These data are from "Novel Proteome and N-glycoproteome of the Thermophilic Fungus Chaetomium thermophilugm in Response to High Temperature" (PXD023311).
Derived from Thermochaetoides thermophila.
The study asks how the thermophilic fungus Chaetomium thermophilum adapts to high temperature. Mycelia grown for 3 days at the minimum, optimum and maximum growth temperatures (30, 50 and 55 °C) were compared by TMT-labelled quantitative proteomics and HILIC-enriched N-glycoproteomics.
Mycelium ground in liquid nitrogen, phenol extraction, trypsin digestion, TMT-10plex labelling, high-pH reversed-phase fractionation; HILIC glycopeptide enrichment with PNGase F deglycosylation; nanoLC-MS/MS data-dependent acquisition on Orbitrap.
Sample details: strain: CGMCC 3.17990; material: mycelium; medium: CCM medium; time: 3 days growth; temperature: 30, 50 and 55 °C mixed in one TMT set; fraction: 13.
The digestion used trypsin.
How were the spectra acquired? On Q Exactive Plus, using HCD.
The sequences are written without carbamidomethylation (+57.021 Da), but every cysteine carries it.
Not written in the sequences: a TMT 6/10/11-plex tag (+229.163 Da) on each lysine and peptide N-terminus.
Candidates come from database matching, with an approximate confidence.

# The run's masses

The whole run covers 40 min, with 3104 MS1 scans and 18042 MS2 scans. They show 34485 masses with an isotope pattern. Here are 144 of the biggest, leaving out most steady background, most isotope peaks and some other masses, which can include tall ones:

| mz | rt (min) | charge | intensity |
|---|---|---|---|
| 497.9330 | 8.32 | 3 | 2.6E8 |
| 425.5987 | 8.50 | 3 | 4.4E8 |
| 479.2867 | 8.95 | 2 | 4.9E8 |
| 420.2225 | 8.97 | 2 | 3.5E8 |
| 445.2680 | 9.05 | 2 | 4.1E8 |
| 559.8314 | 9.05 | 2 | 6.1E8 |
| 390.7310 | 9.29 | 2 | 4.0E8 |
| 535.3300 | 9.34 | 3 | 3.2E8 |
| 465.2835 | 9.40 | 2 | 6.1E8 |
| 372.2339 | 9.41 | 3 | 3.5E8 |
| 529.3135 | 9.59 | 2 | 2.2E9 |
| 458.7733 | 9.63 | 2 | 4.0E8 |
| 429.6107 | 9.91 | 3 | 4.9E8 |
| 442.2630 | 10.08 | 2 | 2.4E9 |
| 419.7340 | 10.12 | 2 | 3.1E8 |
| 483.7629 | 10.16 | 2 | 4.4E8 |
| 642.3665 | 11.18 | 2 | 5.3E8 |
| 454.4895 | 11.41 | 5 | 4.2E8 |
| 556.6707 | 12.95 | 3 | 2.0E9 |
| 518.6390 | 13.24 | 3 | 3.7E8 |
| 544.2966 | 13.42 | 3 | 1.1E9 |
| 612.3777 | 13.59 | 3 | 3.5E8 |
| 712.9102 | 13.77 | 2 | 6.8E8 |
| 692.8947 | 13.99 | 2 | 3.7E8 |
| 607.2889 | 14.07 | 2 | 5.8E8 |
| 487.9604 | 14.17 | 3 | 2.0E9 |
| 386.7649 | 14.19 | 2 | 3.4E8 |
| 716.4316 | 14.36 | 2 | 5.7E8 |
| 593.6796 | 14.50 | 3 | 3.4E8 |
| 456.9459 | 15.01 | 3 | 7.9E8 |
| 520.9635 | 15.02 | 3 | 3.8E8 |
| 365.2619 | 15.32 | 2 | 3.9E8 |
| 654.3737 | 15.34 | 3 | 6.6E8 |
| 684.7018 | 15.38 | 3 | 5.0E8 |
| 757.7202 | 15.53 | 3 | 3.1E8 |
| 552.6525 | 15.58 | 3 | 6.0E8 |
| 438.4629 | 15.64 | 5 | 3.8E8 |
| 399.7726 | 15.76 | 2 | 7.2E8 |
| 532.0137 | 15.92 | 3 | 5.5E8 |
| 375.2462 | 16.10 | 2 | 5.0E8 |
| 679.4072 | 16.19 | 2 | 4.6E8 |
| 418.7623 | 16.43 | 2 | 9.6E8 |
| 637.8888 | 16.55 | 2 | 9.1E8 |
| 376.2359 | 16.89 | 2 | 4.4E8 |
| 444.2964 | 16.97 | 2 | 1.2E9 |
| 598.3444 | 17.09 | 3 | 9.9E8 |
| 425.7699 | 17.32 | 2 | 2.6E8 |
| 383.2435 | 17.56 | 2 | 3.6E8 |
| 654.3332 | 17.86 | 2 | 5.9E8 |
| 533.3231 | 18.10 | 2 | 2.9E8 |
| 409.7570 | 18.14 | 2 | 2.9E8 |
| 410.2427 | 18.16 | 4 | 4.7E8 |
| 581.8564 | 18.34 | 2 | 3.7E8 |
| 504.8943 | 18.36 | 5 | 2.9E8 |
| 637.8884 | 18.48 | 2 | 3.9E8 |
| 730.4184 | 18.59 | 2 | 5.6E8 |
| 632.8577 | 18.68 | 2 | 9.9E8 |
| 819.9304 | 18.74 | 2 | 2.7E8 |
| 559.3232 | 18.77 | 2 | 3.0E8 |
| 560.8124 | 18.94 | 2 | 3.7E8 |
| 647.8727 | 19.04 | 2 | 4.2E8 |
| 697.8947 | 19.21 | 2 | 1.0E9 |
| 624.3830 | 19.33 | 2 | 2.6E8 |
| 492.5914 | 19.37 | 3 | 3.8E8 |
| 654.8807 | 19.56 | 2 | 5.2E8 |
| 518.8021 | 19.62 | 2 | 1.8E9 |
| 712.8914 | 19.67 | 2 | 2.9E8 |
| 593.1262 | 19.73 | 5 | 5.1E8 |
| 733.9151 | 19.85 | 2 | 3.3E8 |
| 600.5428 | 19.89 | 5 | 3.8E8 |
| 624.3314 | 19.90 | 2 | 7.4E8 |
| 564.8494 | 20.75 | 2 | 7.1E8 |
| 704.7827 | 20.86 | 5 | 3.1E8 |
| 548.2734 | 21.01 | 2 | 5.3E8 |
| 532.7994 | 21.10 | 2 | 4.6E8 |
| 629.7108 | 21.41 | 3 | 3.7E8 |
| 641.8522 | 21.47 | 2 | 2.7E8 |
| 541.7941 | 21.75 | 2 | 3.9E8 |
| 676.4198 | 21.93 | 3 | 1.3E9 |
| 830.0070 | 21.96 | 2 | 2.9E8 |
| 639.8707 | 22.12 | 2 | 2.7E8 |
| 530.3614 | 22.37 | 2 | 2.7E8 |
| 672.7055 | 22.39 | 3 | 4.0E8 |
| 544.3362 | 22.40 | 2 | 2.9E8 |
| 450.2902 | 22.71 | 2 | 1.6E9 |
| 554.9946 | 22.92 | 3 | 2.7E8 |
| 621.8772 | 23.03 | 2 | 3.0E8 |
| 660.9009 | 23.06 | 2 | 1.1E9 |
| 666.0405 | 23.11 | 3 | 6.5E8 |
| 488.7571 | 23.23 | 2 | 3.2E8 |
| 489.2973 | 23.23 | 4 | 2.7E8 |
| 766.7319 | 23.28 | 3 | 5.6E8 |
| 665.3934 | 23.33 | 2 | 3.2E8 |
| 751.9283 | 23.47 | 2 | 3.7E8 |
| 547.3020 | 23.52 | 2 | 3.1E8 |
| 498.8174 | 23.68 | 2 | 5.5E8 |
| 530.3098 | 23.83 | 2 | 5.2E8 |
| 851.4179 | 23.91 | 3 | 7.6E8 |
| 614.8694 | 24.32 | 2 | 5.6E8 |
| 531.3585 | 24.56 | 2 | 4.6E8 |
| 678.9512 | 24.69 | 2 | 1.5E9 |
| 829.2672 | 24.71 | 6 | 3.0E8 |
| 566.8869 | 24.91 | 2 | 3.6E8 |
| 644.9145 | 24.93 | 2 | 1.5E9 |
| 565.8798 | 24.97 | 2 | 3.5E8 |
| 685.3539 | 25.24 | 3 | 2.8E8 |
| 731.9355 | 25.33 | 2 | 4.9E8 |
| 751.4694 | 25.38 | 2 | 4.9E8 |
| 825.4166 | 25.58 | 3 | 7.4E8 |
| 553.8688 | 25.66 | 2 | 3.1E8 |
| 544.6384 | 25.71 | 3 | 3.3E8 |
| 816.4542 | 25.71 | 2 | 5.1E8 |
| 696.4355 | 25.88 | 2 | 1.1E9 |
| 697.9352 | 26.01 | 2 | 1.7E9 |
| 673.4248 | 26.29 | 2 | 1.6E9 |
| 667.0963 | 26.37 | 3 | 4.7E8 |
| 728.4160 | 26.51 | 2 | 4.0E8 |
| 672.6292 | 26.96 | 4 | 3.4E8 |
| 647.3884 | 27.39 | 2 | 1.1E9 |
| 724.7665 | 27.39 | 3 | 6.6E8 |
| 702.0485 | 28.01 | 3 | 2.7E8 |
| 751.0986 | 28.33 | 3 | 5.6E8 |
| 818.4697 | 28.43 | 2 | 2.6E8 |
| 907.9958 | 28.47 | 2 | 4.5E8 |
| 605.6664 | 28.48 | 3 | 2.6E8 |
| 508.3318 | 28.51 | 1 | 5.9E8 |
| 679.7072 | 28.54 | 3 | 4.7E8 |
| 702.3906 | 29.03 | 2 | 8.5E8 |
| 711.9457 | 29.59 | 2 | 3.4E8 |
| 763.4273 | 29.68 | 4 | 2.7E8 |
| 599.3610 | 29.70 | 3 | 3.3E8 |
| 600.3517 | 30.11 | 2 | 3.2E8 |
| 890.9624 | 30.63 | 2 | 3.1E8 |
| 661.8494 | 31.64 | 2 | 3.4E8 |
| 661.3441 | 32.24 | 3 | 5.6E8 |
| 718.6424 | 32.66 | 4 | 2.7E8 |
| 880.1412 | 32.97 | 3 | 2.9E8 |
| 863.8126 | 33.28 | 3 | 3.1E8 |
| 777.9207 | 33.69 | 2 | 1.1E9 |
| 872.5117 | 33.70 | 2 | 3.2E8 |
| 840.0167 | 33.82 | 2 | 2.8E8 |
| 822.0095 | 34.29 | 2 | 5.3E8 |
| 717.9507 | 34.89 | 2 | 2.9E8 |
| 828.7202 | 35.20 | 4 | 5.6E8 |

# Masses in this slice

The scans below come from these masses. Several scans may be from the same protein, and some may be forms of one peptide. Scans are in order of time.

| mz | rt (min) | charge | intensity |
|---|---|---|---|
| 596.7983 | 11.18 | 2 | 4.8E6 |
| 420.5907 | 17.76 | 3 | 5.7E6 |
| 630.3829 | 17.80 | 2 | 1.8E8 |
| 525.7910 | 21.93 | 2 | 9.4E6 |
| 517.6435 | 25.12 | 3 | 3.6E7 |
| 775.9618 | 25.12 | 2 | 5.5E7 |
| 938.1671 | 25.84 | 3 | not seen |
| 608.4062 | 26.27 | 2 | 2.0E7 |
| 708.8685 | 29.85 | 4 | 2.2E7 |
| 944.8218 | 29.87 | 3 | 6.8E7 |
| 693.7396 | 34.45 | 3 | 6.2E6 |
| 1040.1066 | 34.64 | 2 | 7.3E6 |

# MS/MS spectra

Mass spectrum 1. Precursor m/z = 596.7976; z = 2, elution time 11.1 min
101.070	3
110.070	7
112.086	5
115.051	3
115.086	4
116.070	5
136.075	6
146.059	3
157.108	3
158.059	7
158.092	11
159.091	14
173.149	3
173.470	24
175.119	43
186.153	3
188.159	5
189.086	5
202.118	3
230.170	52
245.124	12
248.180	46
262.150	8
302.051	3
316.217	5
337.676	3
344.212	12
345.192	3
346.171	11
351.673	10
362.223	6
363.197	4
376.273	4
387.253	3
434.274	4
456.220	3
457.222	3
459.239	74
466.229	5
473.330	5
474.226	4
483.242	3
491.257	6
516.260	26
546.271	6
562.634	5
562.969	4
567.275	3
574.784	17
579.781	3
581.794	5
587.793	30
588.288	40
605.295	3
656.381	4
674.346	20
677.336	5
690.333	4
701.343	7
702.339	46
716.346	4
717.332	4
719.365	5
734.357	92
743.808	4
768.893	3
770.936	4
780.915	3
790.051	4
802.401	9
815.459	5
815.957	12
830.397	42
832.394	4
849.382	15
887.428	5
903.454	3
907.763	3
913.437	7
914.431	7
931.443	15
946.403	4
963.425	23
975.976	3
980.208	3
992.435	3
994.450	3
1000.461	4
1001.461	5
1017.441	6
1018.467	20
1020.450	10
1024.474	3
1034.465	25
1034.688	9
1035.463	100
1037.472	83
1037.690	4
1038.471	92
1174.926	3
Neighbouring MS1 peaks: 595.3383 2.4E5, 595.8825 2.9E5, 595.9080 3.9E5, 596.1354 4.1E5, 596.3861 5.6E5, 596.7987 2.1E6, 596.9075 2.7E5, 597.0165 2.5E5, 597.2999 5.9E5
Leading candidate: NDGWQTSR (secure, 99%)
Protein: Mediator of RNA polymerase II transcription subunit 17 (MED17, G0S1R5, Chaetomium thermophilum)
Peak assignments:
175.119	y1
262.150	y2
363.197	y3
491.257	y4
677.336	y5
734.357	y6
849.382	y7
344.212	b1
459.239	b2
516.260	b3
702.339	b4
830.397	b5
931.443	b6
157.108	y1-H2O
158.092	y1-NH3
245.124	y2-NH3
346.171	y3-NH3
474.226	y4-NH3
716.346	y6-H2O
717.332	y6-NH3
913.437	b6-H2O
1000.461	b7-H2O
316.217	a1
674.346	a4
802.401	a5
903.454	a6
587.793	prec-H2O^2
588.288	prec-NH3^2
189.086	internal TS
101.070	immonium Q
112.086	immonium R-NH3
159.091	immonium W
230.170	tag ion
1001.461	b7-H2O+i

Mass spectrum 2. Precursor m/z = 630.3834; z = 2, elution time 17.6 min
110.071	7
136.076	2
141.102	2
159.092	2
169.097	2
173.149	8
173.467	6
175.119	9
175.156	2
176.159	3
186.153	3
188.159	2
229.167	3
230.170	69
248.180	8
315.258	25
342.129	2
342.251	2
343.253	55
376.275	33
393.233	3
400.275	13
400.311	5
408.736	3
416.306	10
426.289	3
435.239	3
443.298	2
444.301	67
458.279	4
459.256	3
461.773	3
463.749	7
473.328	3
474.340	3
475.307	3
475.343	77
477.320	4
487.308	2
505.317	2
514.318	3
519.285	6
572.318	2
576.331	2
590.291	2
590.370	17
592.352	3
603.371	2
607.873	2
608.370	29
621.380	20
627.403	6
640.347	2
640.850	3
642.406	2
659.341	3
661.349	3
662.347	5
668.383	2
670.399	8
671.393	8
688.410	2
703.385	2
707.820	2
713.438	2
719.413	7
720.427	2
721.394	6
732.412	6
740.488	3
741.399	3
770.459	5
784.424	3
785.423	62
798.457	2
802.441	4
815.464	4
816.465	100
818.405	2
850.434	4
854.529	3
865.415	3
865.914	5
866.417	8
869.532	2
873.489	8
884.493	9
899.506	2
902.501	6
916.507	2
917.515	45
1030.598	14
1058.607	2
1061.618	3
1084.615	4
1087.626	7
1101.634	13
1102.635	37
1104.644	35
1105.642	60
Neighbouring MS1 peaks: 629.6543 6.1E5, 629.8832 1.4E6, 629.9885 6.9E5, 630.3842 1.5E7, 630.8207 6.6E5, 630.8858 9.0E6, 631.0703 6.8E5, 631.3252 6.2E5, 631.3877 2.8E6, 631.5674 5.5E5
Leading candidate: LTPEDVK (secure, 99%)
Protein: Pyruvate carboxylase (CTHT_0073000, G0SHQ5, Chaetomium thermophilum)
Peak assignments:
376.275	y1
475.343	y2
590.370	y3
719.413	y4
816.465	y5
408.736	y5^2
917.515	y6
459.256	y6^2
343.253	b1
444.301	b2
670.399	b4
785.423	b5
884.493	b6
798.457	y5-H2O
899.506	y6-H2O
426.289	b2-H2O
315.258	a1
416.306	a2
642.406	a4
621.380	prec-H2O^2
342.129	internal PED
230.170	tag ion

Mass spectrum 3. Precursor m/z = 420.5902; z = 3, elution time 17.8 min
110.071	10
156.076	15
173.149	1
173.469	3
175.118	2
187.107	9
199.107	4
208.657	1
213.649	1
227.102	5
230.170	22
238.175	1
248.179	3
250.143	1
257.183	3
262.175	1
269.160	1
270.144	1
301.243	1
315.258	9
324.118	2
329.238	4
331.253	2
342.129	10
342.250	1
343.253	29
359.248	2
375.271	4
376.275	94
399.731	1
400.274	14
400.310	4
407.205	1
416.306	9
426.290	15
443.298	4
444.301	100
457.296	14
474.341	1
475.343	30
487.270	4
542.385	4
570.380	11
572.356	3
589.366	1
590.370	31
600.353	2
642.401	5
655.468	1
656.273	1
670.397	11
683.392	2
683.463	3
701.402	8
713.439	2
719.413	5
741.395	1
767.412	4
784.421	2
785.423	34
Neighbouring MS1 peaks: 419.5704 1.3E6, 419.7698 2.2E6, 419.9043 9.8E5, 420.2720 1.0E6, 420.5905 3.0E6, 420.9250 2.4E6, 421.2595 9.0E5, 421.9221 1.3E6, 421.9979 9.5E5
The same neutral mass as scan 2, at another charge and at about the same time. The peaks in common include that scan's b1, b2, b4, b5, y1, y2, y3 and y4.
Leading candidate: LTPEDVK (secure, 99%)
Protein: Pyruvate carboxylase (CTHT_0073000, G0SHQ5, Chaetomium thermophilum)
Peak assignments:
376.275	y1
475.343	y2
238.175	y2^2
590.370	y3
719.413	y4
343.253	b1
444.301	b2
670.397	b4
785.423	b5
359.248	y1-NH3
572.356	y3-H2O
701.402	y4-H2O
399.731	y5-H2O^2
426.290	b2-H2O
767.412	b5-H2O
315.258	a1
416.306	a2
642.401	a4
199.107	internal TP
227.102	internal PE
324.118	internal PED-H2O
342.129	internal PED
230.170	tag ion
Probably co-isolated: AADLLHTMR (3+, m/z 419.57): y1 175.118, y3 407.205, b3 487.270, b4 600.353, b5 713.439

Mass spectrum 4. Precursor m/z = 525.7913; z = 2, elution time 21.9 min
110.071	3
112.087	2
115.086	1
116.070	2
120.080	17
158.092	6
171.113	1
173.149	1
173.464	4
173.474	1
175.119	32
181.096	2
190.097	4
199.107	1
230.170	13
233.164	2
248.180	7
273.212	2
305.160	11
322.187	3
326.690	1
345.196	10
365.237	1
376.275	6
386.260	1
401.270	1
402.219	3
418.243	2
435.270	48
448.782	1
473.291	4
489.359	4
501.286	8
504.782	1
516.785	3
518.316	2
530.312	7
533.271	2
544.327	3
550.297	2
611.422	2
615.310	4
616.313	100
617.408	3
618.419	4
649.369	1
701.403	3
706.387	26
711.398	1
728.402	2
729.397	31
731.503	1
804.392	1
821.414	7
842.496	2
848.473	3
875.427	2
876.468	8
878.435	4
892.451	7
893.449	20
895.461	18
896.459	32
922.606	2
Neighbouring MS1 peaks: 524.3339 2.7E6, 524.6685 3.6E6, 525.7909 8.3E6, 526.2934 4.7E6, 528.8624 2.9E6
Leading candidate: N(deam)GVDIFR (secure, 99%)
Protein: Pyruvate carboxylase (CTHT_0073000, G0SHQ5, Chaetomium thermophilum)
Peak assignments:
175.119	y1
322.187	y2
435.270	y3
550.297	y4
649.369	y5
706.387	y6
345.196	b1
402.219	b2
501.286	b3
616.313	b4
729.397	b5
876.468	b6
158.092	y1-NH3
305.160	y2-NH3
418.243	y3-NH3
533.271	y4-NH3
473.291	a3
701.403	a5
848.473	a6
516.785	prec-H2O^2
112.087	immonium R-NH3
120.080	immonium F
230.170	tag ion

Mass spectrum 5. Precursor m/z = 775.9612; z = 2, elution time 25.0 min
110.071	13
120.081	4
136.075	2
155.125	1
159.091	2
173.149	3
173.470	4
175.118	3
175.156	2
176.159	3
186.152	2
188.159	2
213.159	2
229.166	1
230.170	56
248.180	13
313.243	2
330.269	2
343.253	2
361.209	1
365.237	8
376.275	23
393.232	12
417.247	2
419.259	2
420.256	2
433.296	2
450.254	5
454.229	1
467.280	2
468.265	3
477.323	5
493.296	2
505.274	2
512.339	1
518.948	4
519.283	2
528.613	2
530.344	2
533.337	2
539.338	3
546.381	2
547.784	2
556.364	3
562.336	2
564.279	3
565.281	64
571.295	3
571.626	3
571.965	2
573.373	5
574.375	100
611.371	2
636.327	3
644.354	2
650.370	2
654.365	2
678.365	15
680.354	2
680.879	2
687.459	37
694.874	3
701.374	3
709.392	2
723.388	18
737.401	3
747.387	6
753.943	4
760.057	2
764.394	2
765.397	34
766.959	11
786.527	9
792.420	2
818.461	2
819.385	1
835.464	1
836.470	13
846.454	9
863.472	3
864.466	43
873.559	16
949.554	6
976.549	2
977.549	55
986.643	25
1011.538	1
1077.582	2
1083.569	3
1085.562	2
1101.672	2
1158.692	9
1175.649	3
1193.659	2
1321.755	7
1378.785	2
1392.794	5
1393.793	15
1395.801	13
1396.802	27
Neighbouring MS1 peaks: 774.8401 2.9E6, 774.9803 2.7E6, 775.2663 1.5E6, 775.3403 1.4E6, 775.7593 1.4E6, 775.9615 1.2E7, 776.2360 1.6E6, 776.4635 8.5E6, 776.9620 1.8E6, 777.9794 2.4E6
Leading candidate: YGDLSVLPTK (secure, 99%)
Protein: Pyruvate carboxylase (CTHT_0073000, G0SHQ5, Chaetomium thermophilum)
Peak assignments:
376.275	y1
477.323	y2
574.375	y3
687.459	y4
786.527	y5
873.559	y6
986.643	y7
1101.672	y8
1158.692	y9
393.232	b1
450.254	b2
565.281	b3
678.365	b4
765.397	b5
864.466	b6
977.549	b7
1175.649	b9
556.364	y3-H2O
747.387	b5-H2O
846.454	b6-H2O
365.237	a1
650.370	a4
737.401	a5
836.470	a6
949.554	a7
766.959	prec-H2O^2
213.159	internal VL
136.075	immonium Y
230.170	tag ion

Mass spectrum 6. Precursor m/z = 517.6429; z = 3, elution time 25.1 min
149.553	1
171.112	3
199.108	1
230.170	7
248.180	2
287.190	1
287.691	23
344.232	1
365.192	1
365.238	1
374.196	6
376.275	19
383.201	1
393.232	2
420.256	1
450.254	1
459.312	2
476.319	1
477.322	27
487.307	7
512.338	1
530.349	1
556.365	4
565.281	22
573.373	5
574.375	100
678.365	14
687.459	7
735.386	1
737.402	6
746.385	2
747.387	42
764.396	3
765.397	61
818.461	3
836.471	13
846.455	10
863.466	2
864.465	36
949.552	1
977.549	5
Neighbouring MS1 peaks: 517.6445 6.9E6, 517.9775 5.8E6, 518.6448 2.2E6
The same neutral mass as scan 5, in a different charge state and at about the same time. Recurring here: scan 5's b4, b5, b6, b7, y1, y2, y3 and y4.
Leading candidate: YGDLSVLPTK (secure, 99%)
Protein: Pyruvate carboxylase (CTHT_0073000, G0SHQ5, Chaetomium thermophilum)
Peak assignments:
376.275	y1
477.322	y2
574.375	y3
287.691	y3^2
687.459	y4
344.232	y4^2
393.232	b1
450.254	b2
565.281	b3
678.365	b4
765.397	b5
864.465	b6
977.549	b7
459.312	y2-H2O
556.365	y3-H2O
747.387	b5-H2O
846.455	b6-H2O
365.238	a1
737.402	a5
836.471	a6
949.552	a7
171.112	internal PT-CO
199.108	internal PT
230.170	tag ion

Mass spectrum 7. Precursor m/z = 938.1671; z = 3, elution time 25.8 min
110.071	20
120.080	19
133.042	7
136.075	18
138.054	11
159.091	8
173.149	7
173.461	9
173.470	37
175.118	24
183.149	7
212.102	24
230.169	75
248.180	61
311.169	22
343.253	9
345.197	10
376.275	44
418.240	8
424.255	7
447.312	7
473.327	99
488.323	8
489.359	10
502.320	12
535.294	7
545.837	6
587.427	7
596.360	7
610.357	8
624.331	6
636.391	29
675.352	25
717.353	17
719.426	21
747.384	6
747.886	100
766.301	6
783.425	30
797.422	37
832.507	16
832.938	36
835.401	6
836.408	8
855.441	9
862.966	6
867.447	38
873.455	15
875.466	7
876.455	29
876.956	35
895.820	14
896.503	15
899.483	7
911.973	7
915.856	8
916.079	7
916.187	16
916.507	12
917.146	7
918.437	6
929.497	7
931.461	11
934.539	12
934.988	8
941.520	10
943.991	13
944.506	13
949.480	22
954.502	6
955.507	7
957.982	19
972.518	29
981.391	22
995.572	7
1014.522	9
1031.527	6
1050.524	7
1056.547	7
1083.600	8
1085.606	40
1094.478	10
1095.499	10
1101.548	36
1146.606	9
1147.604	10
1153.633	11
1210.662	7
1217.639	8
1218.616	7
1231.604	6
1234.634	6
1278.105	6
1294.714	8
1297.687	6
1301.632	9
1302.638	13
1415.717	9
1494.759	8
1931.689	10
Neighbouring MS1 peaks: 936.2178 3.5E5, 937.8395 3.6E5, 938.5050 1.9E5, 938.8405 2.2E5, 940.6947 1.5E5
Leading candidate: KYGPVSECDVASYIM(ox)YPK as its M+2 isotope (secure, 99%)
Protein: Pyruvate carboxylase (CTHT_0073000, G0SHQ5, Chaetomium thermophilum)
Peak assignments:
376.275	y1
473.327	y2
636.391	y3
783.425	y4
896.503	y5
1146.606	y7
1217.639	y8
587.427	b1
502.320	b5^2
545.837	b6^2
610.357	b7^2
1494.759	b9
747.886	b9^2
797.422	b10^2
832.938	b11^2
876.455	b12^2
957.982	b13^2
1014.522	b14^2
719.426	y4-CH4SO
832.507	y5-CH4SO
995.572	y6-CH4SO
867.447	b12-H2O^2
949.480	b13-NH3^2
133.042	immonium C(cam)
136.075	immonium Y
230.169	tag ion
876.956	b12^2+i
1147.604	y7+i

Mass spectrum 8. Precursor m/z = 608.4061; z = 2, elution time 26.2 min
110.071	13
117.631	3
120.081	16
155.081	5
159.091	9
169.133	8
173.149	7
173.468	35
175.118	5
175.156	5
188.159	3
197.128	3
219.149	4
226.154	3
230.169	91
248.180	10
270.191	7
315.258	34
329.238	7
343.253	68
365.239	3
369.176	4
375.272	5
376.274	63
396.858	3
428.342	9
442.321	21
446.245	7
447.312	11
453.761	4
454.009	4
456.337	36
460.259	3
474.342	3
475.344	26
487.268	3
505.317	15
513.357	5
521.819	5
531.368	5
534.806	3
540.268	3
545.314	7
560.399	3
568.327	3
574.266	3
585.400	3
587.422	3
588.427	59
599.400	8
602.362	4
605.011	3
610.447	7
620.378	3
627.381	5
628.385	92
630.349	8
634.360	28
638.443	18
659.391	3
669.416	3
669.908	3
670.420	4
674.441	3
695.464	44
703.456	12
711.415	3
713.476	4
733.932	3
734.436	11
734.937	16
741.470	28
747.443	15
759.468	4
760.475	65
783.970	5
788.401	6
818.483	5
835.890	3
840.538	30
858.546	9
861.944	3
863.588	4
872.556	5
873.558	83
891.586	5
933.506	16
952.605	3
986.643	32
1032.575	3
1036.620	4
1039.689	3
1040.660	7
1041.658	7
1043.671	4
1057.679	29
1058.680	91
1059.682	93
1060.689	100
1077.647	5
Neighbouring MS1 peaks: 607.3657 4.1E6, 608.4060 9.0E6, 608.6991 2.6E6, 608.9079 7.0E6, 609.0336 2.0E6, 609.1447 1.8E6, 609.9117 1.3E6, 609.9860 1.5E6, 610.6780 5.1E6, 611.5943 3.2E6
Leading candidate: LIGDIVK (uncertain, 50%); LLGDIVK (uncertain, 50%)
Protein: Pyruvate carboxylase (CTHT_0073000, G0SHQ5, Chaetomium thermophilum)
Peak assignments (best match):
376.274	y1
475.344	y2
588.427	y3
703.456	y4
760.475	y5
873.558	y6
343.253	b1
456.337	b2
513.357	b3
628.385	b4
741.470	b5
840.538	b6
315.258	a1
428.342	a2
713.476	a5
599.400	prec-H2O^2
230.169	tag ion

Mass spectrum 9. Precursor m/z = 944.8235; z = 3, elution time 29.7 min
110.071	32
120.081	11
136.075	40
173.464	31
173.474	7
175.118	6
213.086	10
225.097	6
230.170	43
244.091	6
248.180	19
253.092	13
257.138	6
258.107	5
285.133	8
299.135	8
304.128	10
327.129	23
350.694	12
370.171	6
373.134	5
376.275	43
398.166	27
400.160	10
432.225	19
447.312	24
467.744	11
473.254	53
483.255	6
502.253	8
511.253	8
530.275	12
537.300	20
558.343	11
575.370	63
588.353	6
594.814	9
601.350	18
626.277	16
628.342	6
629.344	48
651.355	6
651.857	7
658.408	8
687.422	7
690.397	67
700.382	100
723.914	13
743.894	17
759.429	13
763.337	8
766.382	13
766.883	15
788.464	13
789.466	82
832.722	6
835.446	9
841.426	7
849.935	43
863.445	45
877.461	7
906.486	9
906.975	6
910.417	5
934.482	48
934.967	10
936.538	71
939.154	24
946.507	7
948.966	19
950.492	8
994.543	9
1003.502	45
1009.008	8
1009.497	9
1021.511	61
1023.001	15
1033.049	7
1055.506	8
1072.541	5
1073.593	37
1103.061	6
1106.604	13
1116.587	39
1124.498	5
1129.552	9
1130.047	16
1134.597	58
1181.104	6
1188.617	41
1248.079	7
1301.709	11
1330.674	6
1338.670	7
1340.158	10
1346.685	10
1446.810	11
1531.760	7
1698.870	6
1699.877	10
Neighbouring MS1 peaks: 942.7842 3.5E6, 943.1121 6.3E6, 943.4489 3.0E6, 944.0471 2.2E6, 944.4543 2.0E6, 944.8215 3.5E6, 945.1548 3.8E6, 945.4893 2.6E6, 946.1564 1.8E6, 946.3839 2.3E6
Leading candidate: GAN(deam)GVAYASLPDNAIDHFVDQAK (probable, 95%)
Protein: Pyruvate carboxylase (CTHT_0073000, G0SHQ5, Chaetomium thermophilum)
Peak assignments:
376.275	y1
447.312	y2
575.370	y3
690.397	y4
789.466	y5
936.538	y6
1073.593	y7
537.300	y7^2
1188.617	y8
594.814	y8^2
1301.709	y9
651.355	y9^2
743.894	y11^2
1698.870	y13
849.935	y13^2
473.254	b3
530.275	b4
629.344	b5
700.382	b6
863.445	b7
934.482	b8
1021.511	b9
1134.597	b10
1346.685	b12
1531.760	b14
948.966	b17^2
1129.552	b20^2
558.343	y3-NH3
841.426	y13-NH3^2
1003.502	b9-H2O
1116.587	b10-H2O
601.350	a5
835.446	a7
906.486	a8
1106.604	a10
939.154	prec-NH3^3
213.086	internal PD
225.097	internal DH-CO
244.091	internal DQ
253.092	internal DH
257.138	internal HF-CO
285.133	internal HF
327.129	internal PDN
398.166	internal PDNA
400.160	internal DHF
511.253	internal PDNAI
626.277	internal PDNAID
110.071	immonium H
120.081	immonium F
136.075	immonium Y
230.170	tag ion
651.857	y9^2+i
1130.047	b20^2+i
1699.877	y13+i

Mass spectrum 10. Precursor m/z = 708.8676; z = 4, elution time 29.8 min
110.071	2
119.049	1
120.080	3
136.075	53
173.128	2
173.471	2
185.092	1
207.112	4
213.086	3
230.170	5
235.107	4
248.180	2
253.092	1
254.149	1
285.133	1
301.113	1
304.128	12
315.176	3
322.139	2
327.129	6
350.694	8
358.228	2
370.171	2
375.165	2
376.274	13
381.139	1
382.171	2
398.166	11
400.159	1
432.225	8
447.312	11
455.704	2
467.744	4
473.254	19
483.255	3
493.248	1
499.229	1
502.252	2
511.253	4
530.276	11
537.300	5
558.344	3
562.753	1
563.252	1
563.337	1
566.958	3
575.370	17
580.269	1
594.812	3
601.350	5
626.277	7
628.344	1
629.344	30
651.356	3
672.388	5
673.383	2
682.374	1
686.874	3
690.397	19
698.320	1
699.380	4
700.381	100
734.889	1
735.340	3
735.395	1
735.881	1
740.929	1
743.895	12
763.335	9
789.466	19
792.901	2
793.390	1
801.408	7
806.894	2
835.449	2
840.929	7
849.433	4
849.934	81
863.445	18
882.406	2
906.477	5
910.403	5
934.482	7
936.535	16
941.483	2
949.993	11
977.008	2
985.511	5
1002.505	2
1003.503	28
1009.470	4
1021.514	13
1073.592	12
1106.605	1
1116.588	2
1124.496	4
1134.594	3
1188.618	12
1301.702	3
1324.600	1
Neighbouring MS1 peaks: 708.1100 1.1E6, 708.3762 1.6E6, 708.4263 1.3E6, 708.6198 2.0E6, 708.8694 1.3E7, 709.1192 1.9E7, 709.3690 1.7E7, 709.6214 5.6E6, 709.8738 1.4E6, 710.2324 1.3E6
Same neutral mass as scan 9, at another charge and at about the same time. The peaks in common include scan 9's y7, y7^2, y8, y8^2, y9, y9^2, y11^2 and y13^2.
Leading candidate: GAN(deam)GVAYASLPDNAIDHFVDQAK (secure, 99%)
Protein: Pyruvate carboxylase (CTHT_0073000, G0SHQ5, Chaetomium thermophilum)
Peak assignments:
376.274	y1
447.312	y2
575.370	y3
690.397	y4
789.466	y5
936.535	y6
1073.592	y7
537.300	y7^2
1188.618	y8
594.812	y8^2
1301.702	y9
651.356	y9^2
686.874	y10^2
743.895	y11^2
801.408	y12^2
849.934	y13^2
566.958	y13^3
906.477	y14^2
949.993	y15^2
985.511	y16^2
849.433	y22^3
358.228	b2
473.254	b3
530.276	b4
629.344	b5
700.381	b6
863.445	b7
934.482	b8
1021.514	b9
1134.594	b10
558.344	y3-NH3
672.388	y4-H2O
734.889	y11-H2O^2
792.901	y12-NH3^2
840.929	y13-H2O^2
941.483	y15-NH3^2
682.374	b6-H2O
1003.503	b9-H2O
1116.588	b10-H2O
601.350	a5
835.449	a7
1106.605	a10
185.092	internal PD-CO
207.112	internal AY-CO
213.086	internal PD
235.107	internal AY
253.092	internal DH
285.133	internal HF
301.113	internal DNA
304.128	internal YAS-H2O
322.139	internal YAS
327.129	internal PDN
398.166	internal PDNA
400.159	internal DHF
499.229	internal DHFV
511.253	internal PDNAI
626.277	internal PDNAID
110.071	immonium H
120.080	immonium F
136.075	immonium Y
230.170	tag ion
735.395	y11-H2O^2+i

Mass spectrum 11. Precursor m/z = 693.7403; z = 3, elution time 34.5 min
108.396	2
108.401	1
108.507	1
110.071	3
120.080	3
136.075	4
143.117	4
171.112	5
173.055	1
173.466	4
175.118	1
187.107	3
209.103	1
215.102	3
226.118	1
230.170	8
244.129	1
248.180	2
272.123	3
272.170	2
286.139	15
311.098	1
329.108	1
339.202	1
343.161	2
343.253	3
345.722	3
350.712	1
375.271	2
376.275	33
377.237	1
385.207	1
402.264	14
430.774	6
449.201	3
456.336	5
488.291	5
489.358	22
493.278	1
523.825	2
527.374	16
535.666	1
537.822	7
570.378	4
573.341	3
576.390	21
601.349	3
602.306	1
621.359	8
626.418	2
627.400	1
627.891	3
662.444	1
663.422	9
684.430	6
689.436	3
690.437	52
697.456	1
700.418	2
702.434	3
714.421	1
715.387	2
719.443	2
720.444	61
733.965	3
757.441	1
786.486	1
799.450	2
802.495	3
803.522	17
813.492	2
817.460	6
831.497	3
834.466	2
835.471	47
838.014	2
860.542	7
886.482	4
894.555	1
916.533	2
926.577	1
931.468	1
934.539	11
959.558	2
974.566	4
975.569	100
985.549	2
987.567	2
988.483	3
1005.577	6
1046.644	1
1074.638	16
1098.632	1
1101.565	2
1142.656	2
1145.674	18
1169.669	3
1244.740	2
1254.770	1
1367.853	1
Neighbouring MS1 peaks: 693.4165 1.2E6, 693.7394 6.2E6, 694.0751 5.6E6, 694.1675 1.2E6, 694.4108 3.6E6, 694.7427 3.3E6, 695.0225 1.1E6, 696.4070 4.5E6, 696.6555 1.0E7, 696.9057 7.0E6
Leading candidate: LLAYLGDVAVN(deam)GSSIK (secure, 99%)
Protein: Pyruvate carboxylase (CTHT_0073000, G0SHQ5, Chaetomium thermophilum)
Peak assignments:
376.275	y1
489.358	y2
576.390	y3
663.422	y4
720.444	y5
835.471	y6
934.539	y7
1005.577	y8
343.253	b1
456.336	b2
527.374	b3
690.437	b4
803.522	b5
860.542	b6
975.569	b7
1074.638	b8
1145.674	b9
1244.740	b10
702.434	y5-H2O
817.460	y6-H2O
916.533	y7-H2O
987.567	y8-H2O
662.444	a4
1046.644	a8
143.117	internal LG-CO
171.112	internal LG
173.055	internal GD
187.107	internal DV-CO
215.102	internal DV
272.123	internal GDV
286.139	internal LGD
343.161	internal GDVA
385.207	internal LGDV
449.201	internal YLGD
136.075	immonium Y
230.170	tag ion

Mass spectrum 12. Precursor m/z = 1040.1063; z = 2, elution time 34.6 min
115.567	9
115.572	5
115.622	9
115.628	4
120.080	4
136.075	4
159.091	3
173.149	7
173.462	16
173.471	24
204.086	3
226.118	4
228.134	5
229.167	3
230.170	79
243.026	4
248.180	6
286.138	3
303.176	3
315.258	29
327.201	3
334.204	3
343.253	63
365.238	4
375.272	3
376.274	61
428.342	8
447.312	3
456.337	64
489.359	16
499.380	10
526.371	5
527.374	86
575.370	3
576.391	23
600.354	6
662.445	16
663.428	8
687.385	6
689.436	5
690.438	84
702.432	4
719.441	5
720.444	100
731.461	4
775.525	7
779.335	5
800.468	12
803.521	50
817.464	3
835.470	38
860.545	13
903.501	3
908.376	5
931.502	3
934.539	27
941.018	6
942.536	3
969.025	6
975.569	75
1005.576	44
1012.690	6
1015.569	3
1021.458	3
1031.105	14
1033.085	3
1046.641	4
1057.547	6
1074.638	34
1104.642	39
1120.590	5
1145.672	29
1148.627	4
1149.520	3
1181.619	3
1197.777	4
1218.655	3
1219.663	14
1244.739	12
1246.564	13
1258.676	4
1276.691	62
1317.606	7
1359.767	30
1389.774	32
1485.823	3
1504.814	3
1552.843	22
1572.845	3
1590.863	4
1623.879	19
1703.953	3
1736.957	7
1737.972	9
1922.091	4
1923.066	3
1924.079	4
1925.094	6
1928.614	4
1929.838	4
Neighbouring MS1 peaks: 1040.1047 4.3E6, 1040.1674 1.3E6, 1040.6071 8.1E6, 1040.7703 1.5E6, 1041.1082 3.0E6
The same neutral mass as scan 11, at another charge and at about the same time. The peaks in common include that scan's y1, y2, y3, y4, y5, y6, y7 and y8.
Leading candidate: LLAYLGDVAVN(deam)GSSIK (secure, 99%)
Protein: Pyruvate carboxylase (CTHT_0073000, G0SHQ5, Chaetomium thermophilum)
Peak assignments:
376.274	y1
489.359	y2
576.391	y3
663.428	y4
720.444	y5
835.470	y6
934.539	y7
1005.576	y8
1104.642	y9
1219.663	y10
1276.691	y11
1389.774	y12
1552.843	y13
1623.879	y14
1736.957	y15
343.253	b1
456.337	b2
527.374	b3
690.438	b4
803.521	b5
860.545	b6
975.569	b7
1074.638	b8
1145.672	b9
1244.739	b10
1359.767	b11
1590.863	b14
702.432	y5-H2O
817.464	y6-H2O
1258.676	y11-H2O
1485.823	b13-H2O
1572.845	b14-H2O
315.258	a1
428.342	a2
499.380	a3
662.445	a4
775.525	a5
1046.641	a8
1031.105	prec-H2O^2
286.138	internal LGD
136.075	immonium Y
230.170	tag ion
1737.972	y15+i

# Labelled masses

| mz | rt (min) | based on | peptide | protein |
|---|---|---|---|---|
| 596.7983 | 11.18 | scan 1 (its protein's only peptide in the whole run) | NDGWQTSR | MED17 (rests on one peptide) |
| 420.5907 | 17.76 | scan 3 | LTPEDVK | Pyruvate carboxylase (G0SHQ5) |
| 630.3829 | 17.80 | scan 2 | LTPEDVK | Pyruvate carboxylase (G0SHQ5) |
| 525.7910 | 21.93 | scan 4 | N(deam)GVDIFR | Pyruvate carboxylase (G0SHQ5) |
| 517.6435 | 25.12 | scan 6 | YGDLSVLPTK | Pyruvate carboxylase (G0SHQ5) |
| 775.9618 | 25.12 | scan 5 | YGDLSVLPTK | Pyruvate carboxylase (G0SHQ5) |
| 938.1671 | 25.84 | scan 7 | KYGPVSECDVASYIM(ox)YPK as its M+2 isotope | Pyruvate carboxylase (G0SHQ5) |
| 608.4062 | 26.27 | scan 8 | LIGDIVK (I or L uncertain) | Pyruvate carboxylase (G0SHQ5) |
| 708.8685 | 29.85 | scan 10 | GAN(deam)GVAYASLPDNAIDHFVDQAK | Pyruvate carboxylase (G0SHQ5) |
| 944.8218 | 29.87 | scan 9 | GAN(deam)GVAYASLPDNAIDHFVDQAK | Pyruvate carboxylase (G0SHQ5) |
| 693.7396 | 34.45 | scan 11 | LLAYLGDVAVN(deam)GSSIK | Pyruvate carboxylase (G0SHQ5) |
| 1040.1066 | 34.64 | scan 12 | LLAYLGDVAVN(deam)GSSIK | Pyruvate carboxylase (G0SHQ5) |

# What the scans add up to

- Scans 2, 3, 4, 5, 6, 7, 8, 9, 10, 11 and 12: 7 peptides of Pyruvate carboxylase (CTHT_0073000, G0SHQ5, Chaetomium thermophilum). These scans cover residues 503-518, 657-679, 681-687, 909-915, 935-941, 1006-1023 and 1035-1044 of its 1192 residues.